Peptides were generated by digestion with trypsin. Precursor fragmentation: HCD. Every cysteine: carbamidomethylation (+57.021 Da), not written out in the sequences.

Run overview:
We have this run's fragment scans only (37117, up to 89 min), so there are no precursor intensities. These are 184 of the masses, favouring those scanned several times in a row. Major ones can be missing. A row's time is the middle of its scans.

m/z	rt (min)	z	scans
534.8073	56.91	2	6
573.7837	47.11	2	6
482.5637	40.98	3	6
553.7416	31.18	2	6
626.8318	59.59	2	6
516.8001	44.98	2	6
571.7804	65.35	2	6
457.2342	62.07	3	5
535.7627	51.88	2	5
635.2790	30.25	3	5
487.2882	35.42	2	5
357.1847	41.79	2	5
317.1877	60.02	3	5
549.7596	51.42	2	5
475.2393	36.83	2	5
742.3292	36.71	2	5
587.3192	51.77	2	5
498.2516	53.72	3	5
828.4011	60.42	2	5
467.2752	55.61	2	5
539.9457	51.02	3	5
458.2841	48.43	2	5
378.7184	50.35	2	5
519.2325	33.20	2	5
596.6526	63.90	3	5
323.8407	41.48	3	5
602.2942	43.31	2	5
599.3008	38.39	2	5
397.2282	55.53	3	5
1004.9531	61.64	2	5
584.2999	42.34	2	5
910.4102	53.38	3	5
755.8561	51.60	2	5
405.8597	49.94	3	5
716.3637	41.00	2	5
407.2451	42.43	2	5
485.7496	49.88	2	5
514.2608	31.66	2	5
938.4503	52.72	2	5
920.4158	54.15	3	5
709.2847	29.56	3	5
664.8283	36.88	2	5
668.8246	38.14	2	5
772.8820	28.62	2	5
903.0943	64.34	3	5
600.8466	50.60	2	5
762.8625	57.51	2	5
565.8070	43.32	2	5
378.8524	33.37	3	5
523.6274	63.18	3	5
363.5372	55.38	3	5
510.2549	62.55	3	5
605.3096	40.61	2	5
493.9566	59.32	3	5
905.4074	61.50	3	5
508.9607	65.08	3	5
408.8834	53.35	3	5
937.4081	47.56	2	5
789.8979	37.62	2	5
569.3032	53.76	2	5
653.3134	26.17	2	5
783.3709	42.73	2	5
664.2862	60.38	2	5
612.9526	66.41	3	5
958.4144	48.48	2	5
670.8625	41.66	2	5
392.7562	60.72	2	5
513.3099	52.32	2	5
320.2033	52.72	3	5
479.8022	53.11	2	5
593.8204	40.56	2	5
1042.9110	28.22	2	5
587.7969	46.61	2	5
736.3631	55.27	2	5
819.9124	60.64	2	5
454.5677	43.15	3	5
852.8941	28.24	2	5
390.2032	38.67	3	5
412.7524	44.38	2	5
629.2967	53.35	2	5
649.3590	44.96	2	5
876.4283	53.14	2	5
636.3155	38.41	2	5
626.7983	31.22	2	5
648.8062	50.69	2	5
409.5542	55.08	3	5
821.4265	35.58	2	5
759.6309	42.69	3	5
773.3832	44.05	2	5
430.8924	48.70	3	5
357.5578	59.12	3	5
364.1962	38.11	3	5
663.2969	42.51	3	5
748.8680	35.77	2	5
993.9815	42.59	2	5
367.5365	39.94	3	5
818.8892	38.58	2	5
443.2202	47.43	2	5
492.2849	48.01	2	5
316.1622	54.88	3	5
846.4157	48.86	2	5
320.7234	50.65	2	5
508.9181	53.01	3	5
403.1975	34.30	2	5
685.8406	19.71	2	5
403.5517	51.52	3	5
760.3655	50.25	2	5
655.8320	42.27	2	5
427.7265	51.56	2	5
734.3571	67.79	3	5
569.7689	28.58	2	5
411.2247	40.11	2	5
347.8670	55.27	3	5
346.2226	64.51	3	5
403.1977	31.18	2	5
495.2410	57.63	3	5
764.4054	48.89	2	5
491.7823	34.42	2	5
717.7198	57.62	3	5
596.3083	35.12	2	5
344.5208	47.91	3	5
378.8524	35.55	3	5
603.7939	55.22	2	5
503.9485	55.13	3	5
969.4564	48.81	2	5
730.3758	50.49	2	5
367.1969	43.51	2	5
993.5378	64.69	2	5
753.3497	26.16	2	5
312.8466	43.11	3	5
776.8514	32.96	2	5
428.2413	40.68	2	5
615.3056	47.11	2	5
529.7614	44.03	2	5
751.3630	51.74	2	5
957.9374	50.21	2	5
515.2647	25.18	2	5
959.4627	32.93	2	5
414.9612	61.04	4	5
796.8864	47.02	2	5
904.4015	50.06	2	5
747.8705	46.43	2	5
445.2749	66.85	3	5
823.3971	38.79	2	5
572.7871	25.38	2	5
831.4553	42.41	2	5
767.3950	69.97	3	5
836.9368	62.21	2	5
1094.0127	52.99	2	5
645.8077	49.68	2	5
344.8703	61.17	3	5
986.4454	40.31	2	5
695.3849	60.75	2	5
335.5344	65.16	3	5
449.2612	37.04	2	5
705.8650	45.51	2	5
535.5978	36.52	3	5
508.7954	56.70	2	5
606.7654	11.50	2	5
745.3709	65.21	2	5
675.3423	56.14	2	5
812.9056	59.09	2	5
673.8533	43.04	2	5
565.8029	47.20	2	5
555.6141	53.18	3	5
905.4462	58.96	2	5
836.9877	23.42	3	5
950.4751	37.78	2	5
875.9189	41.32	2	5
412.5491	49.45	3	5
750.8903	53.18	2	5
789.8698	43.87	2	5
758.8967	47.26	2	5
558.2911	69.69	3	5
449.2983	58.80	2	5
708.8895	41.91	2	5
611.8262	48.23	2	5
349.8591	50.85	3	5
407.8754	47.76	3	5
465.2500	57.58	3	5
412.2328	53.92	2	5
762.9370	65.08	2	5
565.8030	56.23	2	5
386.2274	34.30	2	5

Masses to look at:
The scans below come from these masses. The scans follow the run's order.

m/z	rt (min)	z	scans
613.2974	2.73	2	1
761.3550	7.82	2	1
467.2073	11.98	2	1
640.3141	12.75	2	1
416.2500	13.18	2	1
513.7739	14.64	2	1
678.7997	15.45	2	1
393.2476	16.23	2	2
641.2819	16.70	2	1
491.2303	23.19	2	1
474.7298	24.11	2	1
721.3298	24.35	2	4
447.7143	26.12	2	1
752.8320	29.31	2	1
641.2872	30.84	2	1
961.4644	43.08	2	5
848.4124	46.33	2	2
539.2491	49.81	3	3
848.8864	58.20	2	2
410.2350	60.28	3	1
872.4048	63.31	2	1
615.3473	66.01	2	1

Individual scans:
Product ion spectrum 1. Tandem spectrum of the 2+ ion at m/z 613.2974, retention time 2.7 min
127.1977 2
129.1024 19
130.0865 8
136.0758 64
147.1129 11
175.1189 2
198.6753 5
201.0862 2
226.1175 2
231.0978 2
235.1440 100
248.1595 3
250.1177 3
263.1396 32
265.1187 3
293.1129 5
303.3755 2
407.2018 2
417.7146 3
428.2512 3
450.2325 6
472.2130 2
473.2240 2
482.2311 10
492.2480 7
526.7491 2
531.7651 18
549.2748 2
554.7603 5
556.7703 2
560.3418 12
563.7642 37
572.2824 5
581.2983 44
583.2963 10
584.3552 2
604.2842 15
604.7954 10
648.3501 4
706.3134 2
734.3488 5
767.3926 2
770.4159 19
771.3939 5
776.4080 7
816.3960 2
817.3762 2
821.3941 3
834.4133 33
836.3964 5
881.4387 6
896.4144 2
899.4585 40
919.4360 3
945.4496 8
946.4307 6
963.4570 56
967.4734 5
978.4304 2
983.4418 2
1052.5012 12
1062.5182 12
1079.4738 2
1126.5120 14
Peaks accounted for:
129.10: y1-H2O
130.09: y1-NH3
136.08: Y immonium
147.11: y1
235.14: a2
248.16: y2
263.14: b2
265.12: int(YE-CO)
293.11: int(YE)
407.20: b7-H2O++
417.71: y7++
428.25: y4-CH4SO
450.23: y8-CH4SO++
472.21: int(EGER)
473.22: y8-H2O++
482.23: y8++
492.25: y4
531.77: y9-CH4SO++
554.76: y9-H2O++
563.76: y9++
581.30: prec-CH4SO++
584.36: y5-CH4SO
648.35: y5
734.35: b6
770.42: y7-CH4SO
816.40: y7-H2O
834.41: y7
899.46: y8-CH4SO
945.45: y8-H2O
946.43: y8-NH3
963.46: y8
978.43: b8
1062.52: y9-CH4SO
1079.47: b9
1126.51: y9
Suggested sequence: VYEGERPM[+15.9949]TK, high

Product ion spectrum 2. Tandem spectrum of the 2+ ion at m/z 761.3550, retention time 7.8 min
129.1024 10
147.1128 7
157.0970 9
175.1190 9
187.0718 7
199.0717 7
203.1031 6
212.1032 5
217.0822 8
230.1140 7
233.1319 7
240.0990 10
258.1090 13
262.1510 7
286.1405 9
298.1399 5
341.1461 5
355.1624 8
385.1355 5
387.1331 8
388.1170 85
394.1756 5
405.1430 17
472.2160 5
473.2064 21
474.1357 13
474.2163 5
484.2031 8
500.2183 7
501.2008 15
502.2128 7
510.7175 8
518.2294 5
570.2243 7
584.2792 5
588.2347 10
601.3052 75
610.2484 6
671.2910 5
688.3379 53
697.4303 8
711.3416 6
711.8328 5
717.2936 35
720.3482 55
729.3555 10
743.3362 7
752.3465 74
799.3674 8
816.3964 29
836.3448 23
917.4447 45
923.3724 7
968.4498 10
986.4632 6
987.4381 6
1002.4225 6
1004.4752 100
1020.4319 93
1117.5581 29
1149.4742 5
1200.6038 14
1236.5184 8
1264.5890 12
Peaks accounted for:
175.12: y1
212.10: int(PGG)
230.11: a2
240.10: b2-H2O
258.11: b2
262.15: y2
341.15: b3-CH4SO
387.13: b3-H2O
388.12: b3-NH3
405.14: b3
500.22: b4-H2O
501.20: b4-NH3
518.23: b4
584.28: y6-NH3
588.23: b5-NH3
601.31: y6
688.34: y7
729.36: prec-CH4SO++
752.35: prec-H2O++
799.37: y8-NH3
816.40: y8
917.44: y9
986.46: y10-H2O
1004.48: y10
1117.56: y11
1200.60: y12-CH4SO
1264.59: y12
Suggested sequence: QEM[+15.9949]ISTQSPGGQSR, high

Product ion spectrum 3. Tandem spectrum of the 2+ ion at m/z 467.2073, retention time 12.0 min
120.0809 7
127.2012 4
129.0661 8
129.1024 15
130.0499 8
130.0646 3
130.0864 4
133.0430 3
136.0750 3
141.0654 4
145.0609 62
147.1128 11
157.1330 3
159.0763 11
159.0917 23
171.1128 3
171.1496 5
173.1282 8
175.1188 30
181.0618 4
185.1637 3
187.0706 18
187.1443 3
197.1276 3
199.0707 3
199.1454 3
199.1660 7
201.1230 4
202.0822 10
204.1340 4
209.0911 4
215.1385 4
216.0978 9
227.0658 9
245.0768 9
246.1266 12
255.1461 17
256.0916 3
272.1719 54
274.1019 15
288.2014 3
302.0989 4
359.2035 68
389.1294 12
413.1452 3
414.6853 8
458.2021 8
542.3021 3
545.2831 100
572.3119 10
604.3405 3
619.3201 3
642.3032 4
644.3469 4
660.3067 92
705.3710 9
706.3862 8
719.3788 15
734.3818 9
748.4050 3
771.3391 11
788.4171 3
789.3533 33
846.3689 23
Peaks accounted for:
145.06: b2
159.08: int(GE-CO)
159.09: W immonium
175.12: y1
187.07: int(GE)
227.07: int(ED-H2O)
245.08: int(ED)
255.15: y2-NH3
256.09: b3-H2O
272.17: y2
274.10: b3
302.10: int(GED)
359.20: y3
389.13: b4
414.69: y7-H2O++
458.20: prec-H2O++
545.28: y4
642.30: y5-H2O
660.31: y5
771.34: y6-H2O
789.35: y6
846.37: y7
Suggested sequence: SGEDWSPR, high

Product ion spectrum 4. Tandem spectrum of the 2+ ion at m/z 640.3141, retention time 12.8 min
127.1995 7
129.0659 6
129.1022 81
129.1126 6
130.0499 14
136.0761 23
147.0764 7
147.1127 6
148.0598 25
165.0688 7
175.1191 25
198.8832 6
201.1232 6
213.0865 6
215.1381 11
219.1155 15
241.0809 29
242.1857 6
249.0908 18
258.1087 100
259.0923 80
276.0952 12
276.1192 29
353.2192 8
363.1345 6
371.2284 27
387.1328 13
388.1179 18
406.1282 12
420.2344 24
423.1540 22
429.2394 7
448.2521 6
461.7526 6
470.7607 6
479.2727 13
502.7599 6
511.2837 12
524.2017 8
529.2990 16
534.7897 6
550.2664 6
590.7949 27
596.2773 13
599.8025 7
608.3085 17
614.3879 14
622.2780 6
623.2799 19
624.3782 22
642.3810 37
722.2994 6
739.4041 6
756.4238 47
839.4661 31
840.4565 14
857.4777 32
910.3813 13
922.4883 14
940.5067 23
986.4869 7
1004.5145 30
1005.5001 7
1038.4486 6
Peaks accounted for:
130.05: y1-H2O
148.06: y1
215.14: int(TI)
242.19: b2
249.09: int(TM[+15.9949])
258.11: y2-H2O
259.09: y2-NH3
276.12: y2
353.22: b3-H2O
363.13: int(NTM[+15.9949])
371.23: b3
406.13: y3-NH3
420.23: b8-H2O++
423.15: y3
429.24: b8++
502.76: b9++
511.28: b5-H2O
524.20: y4
529.30: b5
614.39: a6
624.38: b6-H2O
642.38: b6
739.40: b7-NH3
756.42: b7
839.47: b8-H2O
857.48: b8
940.51: b9-CH4SO
986.49: b9-H2O
1004.51: b9
1038.45: y9
Suggested sequence: KLEGTINTM[+15.9949]QE, high

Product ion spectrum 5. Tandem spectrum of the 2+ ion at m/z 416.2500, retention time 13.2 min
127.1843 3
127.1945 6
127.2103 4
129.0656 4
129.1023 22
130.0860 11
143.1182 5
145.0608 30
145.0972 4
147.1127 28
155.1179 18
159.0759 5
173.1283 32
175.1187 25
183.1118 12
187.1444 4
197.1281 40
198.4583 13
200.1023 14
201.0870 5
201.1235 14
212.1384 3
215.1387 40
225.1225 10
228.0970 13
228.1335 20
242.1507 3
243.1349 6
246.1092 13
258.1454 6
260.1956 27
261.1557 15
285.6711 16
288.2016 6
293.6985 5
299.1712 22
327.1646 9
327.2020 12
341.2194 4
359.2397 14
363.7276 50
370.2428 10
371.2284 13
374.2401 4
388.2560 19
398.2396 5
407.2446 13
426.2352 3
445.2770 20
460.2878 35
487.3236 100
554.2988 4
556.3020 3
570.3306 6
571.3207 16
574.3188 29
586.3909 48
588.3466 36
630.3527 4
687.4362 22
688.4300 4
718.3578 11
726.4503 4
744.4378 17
Peaks accounted for:
129.10: y1-H2O
130.09: y1-NH3
145.06: b2
147.11: y1
159.08: int(GT)
173.13: int(TV-CO)
183.11: int(TV-H2O)
201.12: int(TV)
228.10: b3-H2O
228.13: int(VQ)
242.15: int(QL)
246.11: b3
258.15: int(GTV)
260.20: y2
293.70: y5++
327.16: b4-H2O
327.20: int(VVQ)
341.22: int(VQL)
363.73: y7-H2O++
370.24: y3-H2O
371.23: y3-NH3
388.26: y3
407.24: prec-H2O++
426.24: b5-H2O
487.32: y4
554.30: b6-H2O
586.39: y5
687.44: y6
726.45: y7-H2O
Suggested sequence: SGTVVQLK, high

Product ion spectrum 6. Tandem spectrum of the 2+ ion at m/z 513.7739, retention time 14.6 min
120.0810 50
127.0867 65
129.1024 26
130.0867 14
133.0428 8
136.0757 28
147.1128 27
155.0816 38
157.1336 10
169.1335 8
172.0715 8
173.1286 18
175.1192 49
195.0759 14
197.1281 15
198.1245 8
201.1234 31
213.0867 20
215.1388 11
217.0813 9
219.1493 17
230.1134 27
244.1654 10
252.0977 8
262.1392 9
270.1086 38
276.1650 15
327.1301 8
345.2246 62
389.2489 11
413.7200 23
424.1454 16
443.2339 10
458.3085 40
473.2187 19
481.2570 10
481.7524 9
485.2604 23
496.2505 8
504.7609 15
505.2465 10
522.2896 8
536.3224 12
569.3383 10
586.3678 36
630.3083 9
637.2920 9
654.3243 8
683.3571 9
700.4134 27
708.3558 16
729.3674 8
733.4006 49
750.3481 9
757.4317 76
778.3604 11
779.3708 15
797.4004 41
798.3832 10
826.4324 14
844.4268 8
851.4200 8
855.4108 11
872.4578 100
Peaks accounted for:
127.09: a2
155.08: b2
172.07: int(GN)
175.12: y1
213.09: int(PD)
252.10: b3-H2O
270.11: b3
327.13: b4
345.22: y3
424.15: b5-NH3
458.31: y4
485.26: y9++
504.76: prec-H2O++
569.34: y5-NH3
586.37: y5
700.41: y6
757.43: y7
872.46: y8
Suggested sequence: GPDGNQIGIR, fairly high

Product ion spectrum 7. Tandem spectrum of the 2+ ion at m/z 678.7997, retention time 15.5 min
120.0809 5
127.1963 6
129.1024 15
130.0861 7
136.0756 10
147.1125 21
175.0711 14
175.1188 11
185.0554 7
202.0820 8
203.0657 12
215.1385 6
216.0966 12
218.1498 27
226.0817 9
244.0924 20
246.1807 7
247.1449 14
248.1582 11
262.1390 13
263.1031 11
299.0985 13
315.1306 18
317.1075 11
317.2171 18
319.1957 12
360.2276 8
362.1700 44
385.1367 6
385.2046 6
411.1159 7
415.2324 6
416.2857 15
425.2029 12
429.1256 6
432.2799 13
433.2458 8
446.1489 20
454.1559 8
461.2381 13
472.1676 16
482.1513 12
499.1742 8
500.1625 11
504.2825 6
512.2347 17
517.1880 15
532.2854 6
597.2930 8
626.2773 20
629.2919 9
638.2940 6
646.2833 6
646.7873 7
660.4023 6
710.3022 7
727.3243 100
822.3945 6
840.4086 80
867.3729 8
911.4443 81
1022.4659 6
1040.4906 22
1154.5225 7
Peaks accounted for:
129.10: y1-H2O
130.09: y1-NH3
136.08: Y immonium
147.11: y1
175.07: a2
185.06: b2-H2O
202.08: int(SN)
203.07: b2
215.14: int(IT)
216.10: int(TN)
226.08: int(NE-H2O)
244.09: int(NE)
262.14: y2
299.10: b3-H2O
315.13: int(NEA)
317.11: b3
425.20: y3
429.13: b4-NH3
446.15: b4
499.17: b5-H2O
500.16: b5-NH3
512.23: y4
517.19: b5
626.28: y5
710.30: y6-NH3
727.32: y6
822.39: y7-H2O
840.41: y7
911.44: y8
1040.49: y9
1154.52: y10
Suggested sequence: DSNEAITNSYDK, high

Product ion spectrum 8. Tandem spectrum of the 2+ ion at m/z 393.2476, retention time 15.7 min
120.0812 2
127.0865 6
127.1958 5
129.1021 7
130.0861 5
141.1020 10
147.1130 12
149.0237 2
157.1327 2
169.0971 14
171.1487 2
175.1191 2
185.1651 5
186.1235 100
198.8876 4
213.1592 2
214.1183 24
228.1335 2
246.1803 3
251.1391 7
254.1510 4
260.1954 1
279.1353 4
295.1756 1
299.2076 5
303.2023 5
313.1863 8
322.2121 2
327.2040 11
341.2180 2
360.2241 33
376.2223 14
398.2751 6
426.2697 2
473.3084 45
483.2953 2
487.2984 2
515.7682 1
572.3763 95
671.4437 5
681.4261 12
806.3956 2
Peaks accounted for:
129.10: y1-H2O
130.09: y1-NH3
147.11: y1
185.17: int(VL-CO)
186.12: a2
213.16: int(VL)
214.12: b2
228.13: int(LGG)
246.18: y2
295.18: b3-H2O
303.20: y3
313.19: b3
327.20: int(VLGG)
360.22: y4
398.28: a4
426.27: b4
473.31: y5
483.30: b5
572.38: y6
671.44: y7
Suggested sequence: NVVLGGVK, high

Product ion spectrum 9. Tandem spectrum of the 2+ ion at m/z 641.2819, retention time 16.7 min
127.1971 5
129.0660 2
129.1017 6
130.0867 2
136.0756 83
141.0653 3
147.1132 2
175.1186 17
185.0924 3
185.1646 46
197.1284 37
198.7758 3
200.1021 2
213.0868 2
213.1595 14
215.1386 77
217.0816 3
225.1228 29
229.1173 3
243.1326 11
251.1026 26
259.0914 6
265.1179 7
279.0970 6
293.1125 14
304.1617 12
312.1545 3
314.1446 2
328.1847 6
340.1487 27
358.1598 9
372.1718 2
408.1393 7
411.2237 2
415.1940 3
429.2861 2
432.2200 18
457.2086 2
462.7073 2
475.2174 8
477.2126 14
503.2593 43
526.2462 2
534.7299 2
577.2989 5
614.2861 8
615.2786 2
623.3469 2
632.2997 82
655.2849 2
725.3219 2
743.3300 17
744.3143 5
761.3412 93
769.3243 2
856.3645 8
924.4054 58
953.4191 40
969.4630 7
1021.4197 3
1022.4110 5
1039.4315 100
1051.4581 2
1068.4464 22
Peaks accounted for:
136.08: Y immonium
175.12: y1
200.10: int(AQ)
215.14: a2
225.12: b2-H2O
229.12: int(LD)
243.13: b2
251.10: int(DY-CO)
259.09: int(EE)
265.12: int(YE-CO)
279.10: int(DY)
293.11: int(YE)
304.16: y2
340.15: b3-H2O
358.16: b3
372.17: y6-H2O++
408.14: int(DYE)
415.19: y3-NH3
432.22: y3
462.71: y7++
503.26: y4
614.29: y5-H2O
615.28: y5-NH3
632.30: y5
743.33: y6-H2O
744.31: y6-NH3
761.34: y6
924.41: y7
1021.42: y8-H2O
1022.41: y8-NH3
1039.43: y8
Suggested sequence: ELDYEEAQER, high

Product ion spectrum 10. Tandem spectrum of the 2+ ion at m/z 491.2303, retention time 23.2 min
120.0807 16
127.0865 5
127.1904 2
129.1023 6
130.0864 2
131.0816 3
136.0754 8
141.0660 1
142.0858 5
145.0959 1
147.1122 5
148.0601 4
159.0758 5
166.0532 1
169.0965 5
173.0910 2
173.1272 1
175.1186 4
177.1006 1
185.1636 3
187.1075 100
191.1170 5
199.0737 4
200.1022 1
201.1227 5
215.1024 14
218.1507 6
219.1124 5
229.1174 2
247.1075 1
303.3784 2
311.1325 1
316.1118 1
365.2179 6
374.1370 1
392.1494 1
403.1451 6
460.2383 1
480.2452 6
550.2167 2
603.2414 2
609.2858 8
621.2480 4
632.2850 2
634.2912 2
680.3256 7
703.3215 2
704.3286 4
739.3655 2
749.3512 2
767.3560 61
Peaks accounted for:
120.08: F immonium
129.10: y1-H2O
130.09: y1-NH3
131.08: int(SA-CO)
141.07: int(SA-H2O)
147.11: y1
159.08: int(SA)
187.11: a2
191.12: int(FA-CO)
201.12: y2-NH3
215.10: b2
218.15: y2
219.11: int(FA)
316.11: int(AED)
365.22: y3
403.15: int(SAED)
480.25: y4
609.29: y5
680.33: y6
749.35: y7-H2O
767.36: y7
Suggested sequence: DVSAEDFAK, high

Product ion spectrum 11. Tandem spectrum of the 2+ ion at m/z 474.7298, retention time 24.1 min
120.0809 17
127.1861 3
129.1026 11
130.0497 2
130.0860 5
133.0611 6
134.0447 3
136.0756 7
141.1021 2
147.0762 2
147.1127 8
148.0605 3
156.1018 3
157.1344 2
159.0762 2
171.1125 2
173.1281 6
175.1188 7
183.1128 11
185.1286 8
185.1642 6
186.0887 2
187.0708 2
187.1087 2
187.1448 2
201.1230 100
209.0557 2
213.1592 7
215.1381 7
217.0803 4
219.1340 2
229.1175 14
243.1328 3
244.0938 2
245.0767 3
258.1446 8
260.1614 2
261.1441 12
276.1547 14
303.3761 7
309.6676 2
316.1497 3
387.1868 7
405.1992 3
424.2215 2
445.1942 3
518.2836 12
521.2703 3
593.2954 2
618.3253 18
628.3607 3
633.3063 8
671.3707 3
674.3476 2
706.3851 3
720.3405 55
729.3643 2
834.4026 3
Peaks accounted for:
129.10: y1-H2O
130.09: y1-NH3
147.11: y1
201.12: a2
215.14: int(LE-CO)
229.12: b2
243.13: int(LE)
258.14: y2-H2O
276.15: y2
316.15: b3
387.19: y3-H2O
405.20: y3
445.19: int(SDLE)
518.28: y4
633.31: y5
720.34: y6
Suggested sequence: DLSDLEEK, high

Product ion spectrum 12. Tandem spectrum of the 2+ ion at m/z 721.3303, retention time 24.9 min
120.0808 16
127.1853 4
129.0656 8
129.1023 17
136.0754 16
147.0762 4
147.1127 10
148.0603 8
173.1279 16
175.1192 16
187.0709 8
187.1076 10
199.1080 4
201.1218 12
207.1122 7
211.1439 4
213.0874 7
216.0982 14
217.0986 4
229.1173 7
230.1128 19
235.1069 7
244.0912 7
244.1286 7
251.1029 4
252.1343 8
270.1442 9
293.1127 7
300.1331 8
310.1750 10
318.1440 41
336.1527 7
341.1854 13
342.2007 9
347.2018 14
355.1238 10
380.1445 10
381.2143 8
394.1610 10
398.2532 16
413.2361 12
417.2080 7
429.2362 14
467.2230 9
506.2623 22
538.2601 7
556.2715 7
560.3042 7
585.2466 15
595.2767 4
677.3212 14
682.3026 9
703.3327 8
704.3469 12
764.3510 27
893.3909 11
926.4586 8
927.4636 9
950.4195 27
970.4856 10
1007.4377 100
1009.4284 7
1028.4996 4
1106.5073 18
Peaks accounted for:
120.08: F immonium
173.13: int(TV-CO)
175.12: y1
187.07: int(GE)
201.12: int(TV)
207.11: a2
216.10: int(GSA)
217.10: b2-H2O
235.11: b2
244.09: int(GGE)
318.14: b3-H2O
336.15: b3
347.20: y3
417.21: b4-H2O
595.28: y13-H2O++
677.32: y7
764.35: y8
893.39: y9
950.42: y10
1007.44: y11
1106.51: y12
Suggested sequence: FSTVGGESGSADTAR, high

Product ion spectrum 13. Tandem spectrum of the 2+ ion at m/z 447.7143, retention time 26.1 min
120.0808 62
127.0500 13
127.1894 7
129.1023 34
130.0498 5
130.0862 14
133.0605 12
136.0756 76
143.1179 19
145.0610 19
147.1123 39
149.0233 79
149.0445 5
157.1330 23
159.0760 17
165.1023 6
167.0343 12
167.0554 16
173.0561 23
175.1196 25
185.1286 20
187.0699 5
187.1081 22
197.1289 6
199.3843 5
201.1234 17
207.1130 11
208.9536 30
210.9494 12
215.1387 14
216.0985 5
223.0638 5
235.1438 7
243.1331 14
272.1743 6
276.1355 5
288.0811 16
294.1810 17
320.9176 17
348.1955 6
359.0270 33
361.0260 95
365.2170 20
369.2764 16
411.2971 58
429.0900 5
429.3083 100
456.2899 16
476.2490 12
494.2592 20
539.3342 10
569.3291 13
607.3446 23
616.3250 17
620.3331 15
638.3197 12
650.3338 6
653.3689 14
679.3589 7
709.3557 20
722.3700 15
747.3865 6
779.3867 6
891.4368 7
Peaks accounted for:
120.08: F immonium
129.10: y1-H2O
130.09: y1-NH3
145.06: a2
147.11: y1
173.06: b2
288.08: b3
294.18: y2
348.20: y3-NH3
365.22: y3
476.25: y4-H2O
494.26: y4
607.34: y5
722.37: y6
779.39: y7
Suggested sequence: DGDLEAFK, high

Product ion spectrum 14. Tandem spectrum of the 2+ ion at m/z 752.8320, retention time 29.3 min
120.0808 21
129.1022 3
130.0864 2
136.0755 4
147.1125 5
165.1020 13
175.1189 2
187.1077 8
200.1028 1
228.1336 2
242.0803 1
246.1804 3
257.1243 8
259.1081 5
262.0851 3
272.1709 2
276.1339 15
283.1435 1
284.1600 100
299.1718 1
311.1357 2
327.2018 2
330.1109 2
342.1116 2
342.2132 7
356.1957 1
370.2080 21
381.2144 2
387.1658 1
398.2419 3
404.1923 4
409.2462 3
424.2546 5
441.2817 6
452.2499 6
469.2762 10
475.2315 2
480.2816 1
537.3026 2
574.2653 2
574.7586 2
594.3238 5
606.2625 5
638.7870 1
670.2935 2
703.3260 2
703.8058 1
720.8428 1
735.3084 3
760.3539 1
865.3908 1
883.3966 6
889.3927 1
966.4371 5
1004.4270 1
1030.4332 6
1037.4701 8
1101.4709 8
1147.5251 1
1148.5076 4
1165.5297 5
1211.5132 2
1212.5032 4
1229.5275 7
Peaks accounted for:
120.08: F immonium
129.10: y1-H2O
130.09: y1-NH3
136.08: Y immonium
147.11: y1
246.18: y2
259.11: b2-NH3
276.13: b2
387.17: b3-NH3
404.19: b3
409.25: y3
475.23: b4
480.28: y4
537.30: y5
594.32: y6
606.26: y11-H2O++
670.29: y12-H2O++
865.39: y8-H2O
883.40: y8
966.44: y9-CH4SO
1030.43: y9
1037.47: y10-CH4SO
1101.47: y10
1165.53: y11-CH4SO
1211.51: y11-H2O
1212.50: y11-NH3
1229.53: y11
Suggested sequence: FQQAM[+15.9949]ECGGAYVK, high

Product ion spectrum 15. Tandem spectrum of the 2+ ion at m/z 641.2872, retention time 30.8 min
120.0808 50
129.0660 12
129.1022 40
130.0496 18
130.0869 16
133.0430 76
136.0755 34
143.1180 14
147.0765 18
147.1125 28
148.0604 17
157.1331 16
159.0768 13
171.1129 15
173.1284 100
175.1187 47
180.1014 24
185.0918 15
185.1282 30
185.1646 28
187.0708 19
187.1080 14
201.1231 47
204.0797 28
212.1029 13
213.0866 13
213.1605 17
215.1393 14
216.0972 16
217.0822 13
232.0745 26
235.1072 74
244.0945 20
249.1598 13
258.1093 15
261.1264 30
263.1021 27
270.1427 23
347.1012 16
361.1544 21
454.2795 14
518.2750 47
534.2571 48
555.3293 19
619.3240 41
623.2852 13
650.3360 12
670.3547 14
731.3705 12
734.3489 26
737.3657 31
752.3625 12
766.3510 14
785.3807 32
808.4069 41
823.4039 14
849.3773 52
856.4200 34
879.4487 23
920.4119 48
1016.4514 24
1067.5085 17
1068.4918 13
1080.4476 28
Peaks accounted for:
133.04: C(cam) immonium
173.13: a2
175.12: y1
201.12: b2
347.10: int(CAD)
361.15: b3
454.28: y4-CH4SO
518.28: y4
619.32: y5
670.35: y6-CH4SO
734.35: y6
785.38: y7-CH4SO
849.38: y7
856.42: y8-CH4SO
920.41: y8
1016.45: y9-CH4SO
1080.45: y9
Suggested sequence: SLCADDTPM[+15.9949]VR as its M+1 isotope, fairly high

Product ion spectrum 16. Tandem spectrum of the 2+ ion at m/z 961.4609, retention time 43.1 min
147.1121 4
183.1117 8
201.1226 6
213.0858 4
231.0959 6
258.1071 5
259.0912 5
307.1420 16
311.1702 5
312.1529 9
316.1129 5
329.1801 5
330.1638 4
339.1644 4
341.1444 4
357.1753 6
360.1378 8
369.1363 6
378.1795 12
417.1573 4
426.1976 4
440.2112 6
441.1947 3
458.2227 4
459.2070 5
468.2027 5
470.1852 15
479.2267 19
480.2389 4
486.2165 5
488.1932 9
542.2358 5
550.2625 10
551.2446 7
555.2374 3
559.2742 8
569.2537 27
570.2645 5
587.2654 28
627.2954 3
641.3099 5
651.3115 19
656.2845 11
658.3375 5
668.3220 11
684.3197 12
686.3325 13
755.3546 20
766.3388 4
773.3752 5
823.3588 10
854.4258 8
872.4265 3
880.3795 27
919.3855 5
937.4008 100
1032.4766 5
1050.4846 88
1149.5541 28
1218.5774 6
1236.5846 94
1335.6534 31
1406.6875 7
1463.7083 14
Peaks accounted for:
147.11: y1
183.11: b2-H2O
201.12: b2
213.09: int(TE-H2O)
231.10: int(TE)
258.11: int(EGA)
259.09: int(EE)
307.14: y2
312.15: b3-H2O
316.11: int(EEG)
330.16: b3
357.18: int(EGAV)
360.14: int(TEE)
378.18: y3
417.16: int(TEEG)
441.19: b4-H2O
459.21: b4
479.23: y4
550.26: y5
559.27: a6
569.25: b6-H2O
587.27: b6
651.31: y6
658.34: a7
686.33: b7
755.35: b8-H2O
766.34: y7
823.36: y8
854.43: b9-H2O
872.43: b9
880.38: y9
919.39: y10-H2O
937.40: y10
1032.48: y11-H2O
1050.48: y11
1149.55: y12
1218.58: y13-H2O
1236.58: y13
1335.65: y14
1406.69: y15
1463.71: y16
Suggested sequence: VTEEGAVSVIGGGDTATACK, high

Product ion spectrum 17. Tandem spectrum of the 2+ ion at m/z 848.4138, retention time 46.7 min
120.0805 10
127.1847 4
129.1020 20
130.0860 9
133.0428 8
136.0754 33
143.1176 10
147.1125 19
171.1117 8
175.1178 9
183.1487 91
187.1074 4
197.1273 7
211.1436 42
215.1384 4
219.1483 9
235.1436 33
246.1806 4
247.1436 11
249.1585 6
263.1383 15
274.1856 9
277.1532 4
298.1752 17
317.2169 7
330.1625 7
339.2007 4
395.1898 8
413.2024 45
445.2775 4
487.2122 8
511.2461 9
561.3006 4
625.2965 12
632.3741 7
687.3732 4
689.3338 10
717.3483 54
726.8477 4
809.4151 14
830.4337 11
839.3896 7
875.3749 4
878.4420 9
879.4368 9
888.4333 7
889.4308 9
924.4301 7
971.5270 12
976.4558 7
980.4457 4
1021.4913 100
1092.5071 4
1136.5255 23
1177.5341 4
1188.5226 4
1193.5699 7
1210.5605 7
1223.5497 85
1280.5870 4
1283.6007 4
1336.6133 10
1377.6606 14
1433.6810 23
Peaks accounted for:
129.10: y1-H2O
130.09: y1-NH3
136.08: Y immonium
143.12: int(AV-CO)
147.11: y1
171.11: int(AV)
183.15: int(PI-CO)
197.13: int(VP)
211.14: int(PI)
235.14: a2
246.18: y2
263.14: b2
298.18: int(PIS)
317.22: y3
413.20: int(PISD)
445.28: y4
511.25: y9++
717.35: y13++
809.42: y7
924.43: y8
1021.49: y9
1136.53: y10
1223.55: y11
1336.61: y12
1433.68: y13
Suggested sequence: YVPISDPDSNYQAVK, high

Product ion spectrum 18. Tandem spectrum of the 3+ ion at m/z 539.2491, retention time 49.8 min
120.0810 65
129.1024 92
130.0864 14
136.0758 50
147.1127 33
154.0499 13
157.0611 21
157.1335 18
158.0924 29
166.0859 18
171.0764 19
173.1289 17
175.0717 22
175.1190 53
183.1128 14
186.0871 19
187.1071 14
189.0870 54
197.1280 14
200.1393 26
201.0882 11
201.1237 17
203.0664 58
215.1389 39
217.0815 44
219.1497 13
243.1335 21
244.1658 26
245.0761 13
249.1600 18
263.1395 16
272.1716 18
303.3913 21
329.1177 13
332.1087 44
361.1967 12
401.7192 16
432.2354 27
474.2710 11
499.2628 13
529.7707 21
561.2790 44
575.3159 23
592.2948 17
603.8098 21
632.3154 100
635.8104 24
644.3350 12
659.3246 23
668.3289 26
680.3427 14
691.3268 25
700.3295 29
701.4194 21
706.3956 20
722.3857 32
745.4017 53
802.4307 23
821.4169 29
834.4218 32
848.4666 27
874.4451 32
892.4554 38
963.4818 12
Peaks accounted for:
120.08: F immonium
158.09: y1-NH3
175.12: y1
189.09: a2
217.08: b2
474.27: y4
499.26: y8++
575.32: y5
592.29: y10++
603.81: y11-CH4SO++
635.81: y11++
668.33: y12-CH4SO++
691.33: y12-H2O++
700.33: y12++
722.39: y6
Suggested sequence: SEESGEM[+15.9949]KFTEVAR, high

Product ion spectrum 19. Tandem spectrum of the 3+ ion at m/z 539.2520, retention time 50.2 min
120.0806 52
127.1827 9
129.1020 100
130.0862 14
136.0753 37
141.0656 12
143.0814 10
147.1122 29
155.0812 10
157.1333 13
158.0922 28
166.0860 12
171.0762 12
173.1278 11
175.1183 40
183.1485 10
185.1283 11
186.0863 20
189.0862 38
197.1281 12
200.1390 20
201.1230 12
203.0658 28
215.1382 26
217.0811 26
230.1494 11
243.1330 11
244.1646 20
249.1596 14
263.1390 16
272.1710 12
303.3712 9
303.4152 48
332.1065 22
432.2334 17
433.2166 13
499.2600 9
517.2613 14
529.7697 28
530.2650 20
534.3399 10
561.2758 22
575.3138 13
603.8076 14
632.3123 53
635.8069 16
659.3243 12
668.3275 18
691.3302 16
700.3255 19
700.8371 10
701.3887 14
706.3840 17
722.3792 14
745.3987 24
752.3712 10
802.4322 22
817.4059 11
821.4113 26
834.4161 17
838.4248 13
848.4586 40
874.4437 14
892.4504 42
Same precursor as scan 18 and at about the same time. Recurring here: scan 18's b2, y1, y5, y6, y8++, y11++ and y12++.
Peaks accounted for:
120.08: F immonium
158.09: y1-NH3
175.12: y1
189.09: a2
217.08: b2
499.26: y8++
575.31: y5
603.81: y11-CH4SO++
635.81: y11++
668.33: y12-CH4SO++
691.33: y12-H2O++
700.33: y12++
722.38: y6
Suggested sequence: SEESGEM[+15.9949]KFTEVAR, medium

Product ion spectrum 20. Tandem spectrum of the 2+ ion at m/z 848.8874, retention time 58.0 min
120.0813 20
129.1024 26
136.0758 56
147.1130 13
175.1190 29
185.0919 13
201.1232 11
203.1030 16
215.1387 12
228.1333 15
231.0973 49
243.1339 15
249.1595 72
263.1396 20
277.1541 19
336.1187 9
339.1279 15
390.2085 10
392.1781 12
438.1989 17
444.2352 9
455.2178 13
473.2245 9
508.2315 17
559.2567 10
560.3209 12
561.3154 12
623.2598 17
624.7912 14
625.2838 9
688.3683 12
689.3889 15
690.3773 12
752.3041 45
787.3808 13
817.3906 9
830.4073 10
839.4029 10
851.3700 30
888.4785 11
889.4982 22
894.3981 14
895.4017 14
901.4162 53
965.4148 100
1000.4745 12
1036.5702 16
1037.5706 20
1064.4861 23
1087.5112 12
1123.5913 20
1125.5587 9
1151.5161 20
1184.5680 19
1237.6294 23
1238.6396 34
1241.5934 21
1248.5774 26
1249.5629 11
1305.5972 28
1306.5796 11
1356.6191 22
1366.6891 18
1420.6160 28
Peaks accounted for:
136.08: Y immonium
175.12: y1
185.09: int(PS)
249.16: a2
277.15: b2
336.12: int(YDG)
392.18: b3
444.24: y3-CH4SO
508.23: y3
623.26: y4
624.79: y10++
752.30: y5
851.37: y6
901.42: y7-CH4SO
965.41: y7
1064.49: y8
1087.51: y9-CH4SO
1151.52: y9
1184.57: y10-CH4SO
1241.59: y11-CH4SO
1248.58: y10
1305.60: y11
1356.62: y12-CH4SO
1420.62: y12
Suggested sequence: LYDGPSVNVEDM[+15.9949]WR, high

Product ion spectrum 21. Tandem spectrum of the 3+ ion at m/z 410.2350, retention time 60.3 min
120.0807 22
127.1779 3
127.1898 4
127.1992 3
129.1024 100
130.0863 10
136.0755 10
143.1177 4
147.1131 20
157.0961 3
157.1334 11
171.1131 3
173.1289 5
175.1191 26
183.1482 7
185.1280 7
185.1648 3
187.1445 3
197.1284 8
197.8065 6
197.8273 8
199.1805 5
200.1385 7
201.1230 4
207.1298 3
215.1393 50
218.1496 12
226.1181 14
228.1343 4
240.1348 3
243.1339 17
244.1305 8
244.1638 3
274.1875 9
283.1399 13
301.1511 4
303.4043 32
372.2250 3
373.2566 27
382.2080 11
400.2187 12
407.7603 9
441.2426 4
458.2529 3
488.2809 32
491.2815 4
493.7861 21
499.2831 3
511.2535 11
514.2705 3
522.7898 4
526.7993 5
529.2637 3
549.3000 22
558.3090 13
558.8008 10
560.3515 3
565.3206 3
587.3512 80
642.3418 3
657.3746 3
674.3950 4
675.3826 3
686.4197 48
Peaks accounted for:
175.12: y1
215.14: a2
243.13: b2
244.13: int(DK)
274.19: y2
301.15: int(GDK)
373.26: y3
400.22: int(GDKV)
407.76: y7++
488.28: y4
493.79: y9++
549.30: y10-H2O++
558.31: y10++
587.35: y5
642.34: b6
686.42: y6
Suggested sequence: LEGDKVVDVVR, high

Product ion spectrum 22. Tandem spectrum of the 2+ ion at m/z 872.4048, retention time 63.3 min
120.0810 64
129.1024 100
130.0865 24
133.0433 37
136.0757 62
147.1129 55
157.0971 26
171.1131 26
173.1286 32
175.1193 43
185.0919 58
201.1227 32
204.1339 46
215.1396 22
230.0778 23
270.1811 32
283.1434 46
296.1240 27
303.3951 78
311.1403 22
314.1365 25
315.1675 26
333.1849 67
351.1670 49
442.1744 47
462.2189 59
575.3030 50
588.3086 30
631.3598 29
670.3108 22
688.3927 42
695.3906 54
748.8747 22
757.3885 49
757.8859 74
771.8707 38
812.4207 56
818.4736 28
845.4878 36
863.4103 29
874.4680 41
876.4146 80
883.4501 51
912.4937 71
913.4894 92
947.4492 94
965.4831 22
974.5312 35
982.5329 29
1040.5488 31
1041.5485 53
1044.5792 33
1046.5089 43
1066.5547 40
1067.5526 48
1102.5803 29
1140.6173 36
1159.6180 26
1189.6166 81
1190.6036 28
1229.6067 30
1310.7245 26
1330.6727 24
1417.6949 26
Peaks accounted for:
120.08: F immonium
129.10: y1-H2O
130.09: y1-NH3
133.04: C(cam) immonium
136.08: Y immonium
147.11: y1
270.18: int(GLV)
283.14: a2
311.14: b2
351.17: y3
812.42: y8-CH4SO
863.41: prec-H2O++
876.41: y8
883.45: y9-CH4SO
947.45: y9
1046.51: y10
1159.62: y11
Suggested sequence: FYGCGLVAPEALDGM[+15.9949]K, fairly high

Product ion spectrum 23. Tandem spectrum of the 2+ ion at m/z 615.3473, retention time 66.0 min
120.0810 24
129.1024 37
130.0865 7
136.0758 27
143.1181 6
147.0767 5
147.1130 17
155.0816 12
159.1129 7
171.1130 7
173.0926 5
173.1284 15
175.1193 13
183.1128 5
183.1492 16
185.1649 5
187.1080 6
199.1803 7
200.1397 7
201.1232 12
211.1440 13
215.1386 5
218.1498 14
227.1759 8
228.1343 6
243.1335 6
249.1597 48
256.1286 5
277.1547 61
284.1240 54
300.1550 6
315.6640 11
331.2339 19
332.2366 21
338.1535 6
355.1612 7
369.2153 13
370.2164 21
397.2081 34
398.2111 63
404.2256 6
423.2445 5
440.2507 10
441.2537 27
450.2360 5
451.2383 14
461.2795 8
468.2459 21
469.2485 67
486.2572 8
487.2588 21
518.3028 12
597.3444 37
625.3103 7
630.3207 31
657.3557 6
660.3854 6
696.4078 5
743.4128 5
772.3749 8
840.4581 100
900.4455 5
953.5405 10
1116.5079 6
Peaks accounted for:
136.08: Y immonium
175.12: y1
249.16: a2
277.15: b2
315.66: y6++
404.23: y4
630.32: y6
840.46: y8
953.54: y9
Suggested sequence: IYIPLPEASAR, high

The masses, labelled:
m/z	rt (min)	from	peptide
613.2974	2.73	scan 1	VYEGERPM[+15.9949]TK
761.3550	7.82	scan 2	QEM[+15.9949]ISTQSPGGQSR
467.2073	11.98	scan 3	SGEDWSPR
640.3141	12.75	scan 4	KLEGTINTM[+15.9949]QE
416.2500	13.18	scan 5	SGTVVQLK
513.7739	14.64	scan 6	GPDGNQIGIR
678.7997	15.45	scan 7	DSNEAITNSYDK
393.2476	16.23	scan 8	NVVLGGVK
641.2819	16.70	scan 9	ELDYEEAQER
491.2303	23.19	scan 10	DVSAEDFAK
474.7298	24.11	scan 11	DLSDLEEK
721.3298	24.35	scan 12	FSTVGGESGSADTAR
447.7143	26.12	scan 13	DGDLEAFK
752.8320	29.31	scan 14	FQQAM[+15.9949]ECGGAYVK
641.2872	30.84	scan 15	SLCADDTPM[+15.9949]VR as its M+1 isotope
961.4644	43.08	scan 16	VTEEGAVSVIGGGDTATACK
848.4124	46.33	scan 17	YVPISDPDSNYQAVK
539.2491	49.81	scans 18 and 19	SEESGEM[+15.9949]KFTEVAR
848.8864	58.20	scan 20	LYDGPSVNVEDM[+15.9949]WR
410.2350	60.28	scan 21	LEGDKVVDVVR
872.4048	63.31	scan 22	FYGCGLVAPEALDGM[+15.9949]K
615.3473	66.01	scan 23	IYIPLPEASAR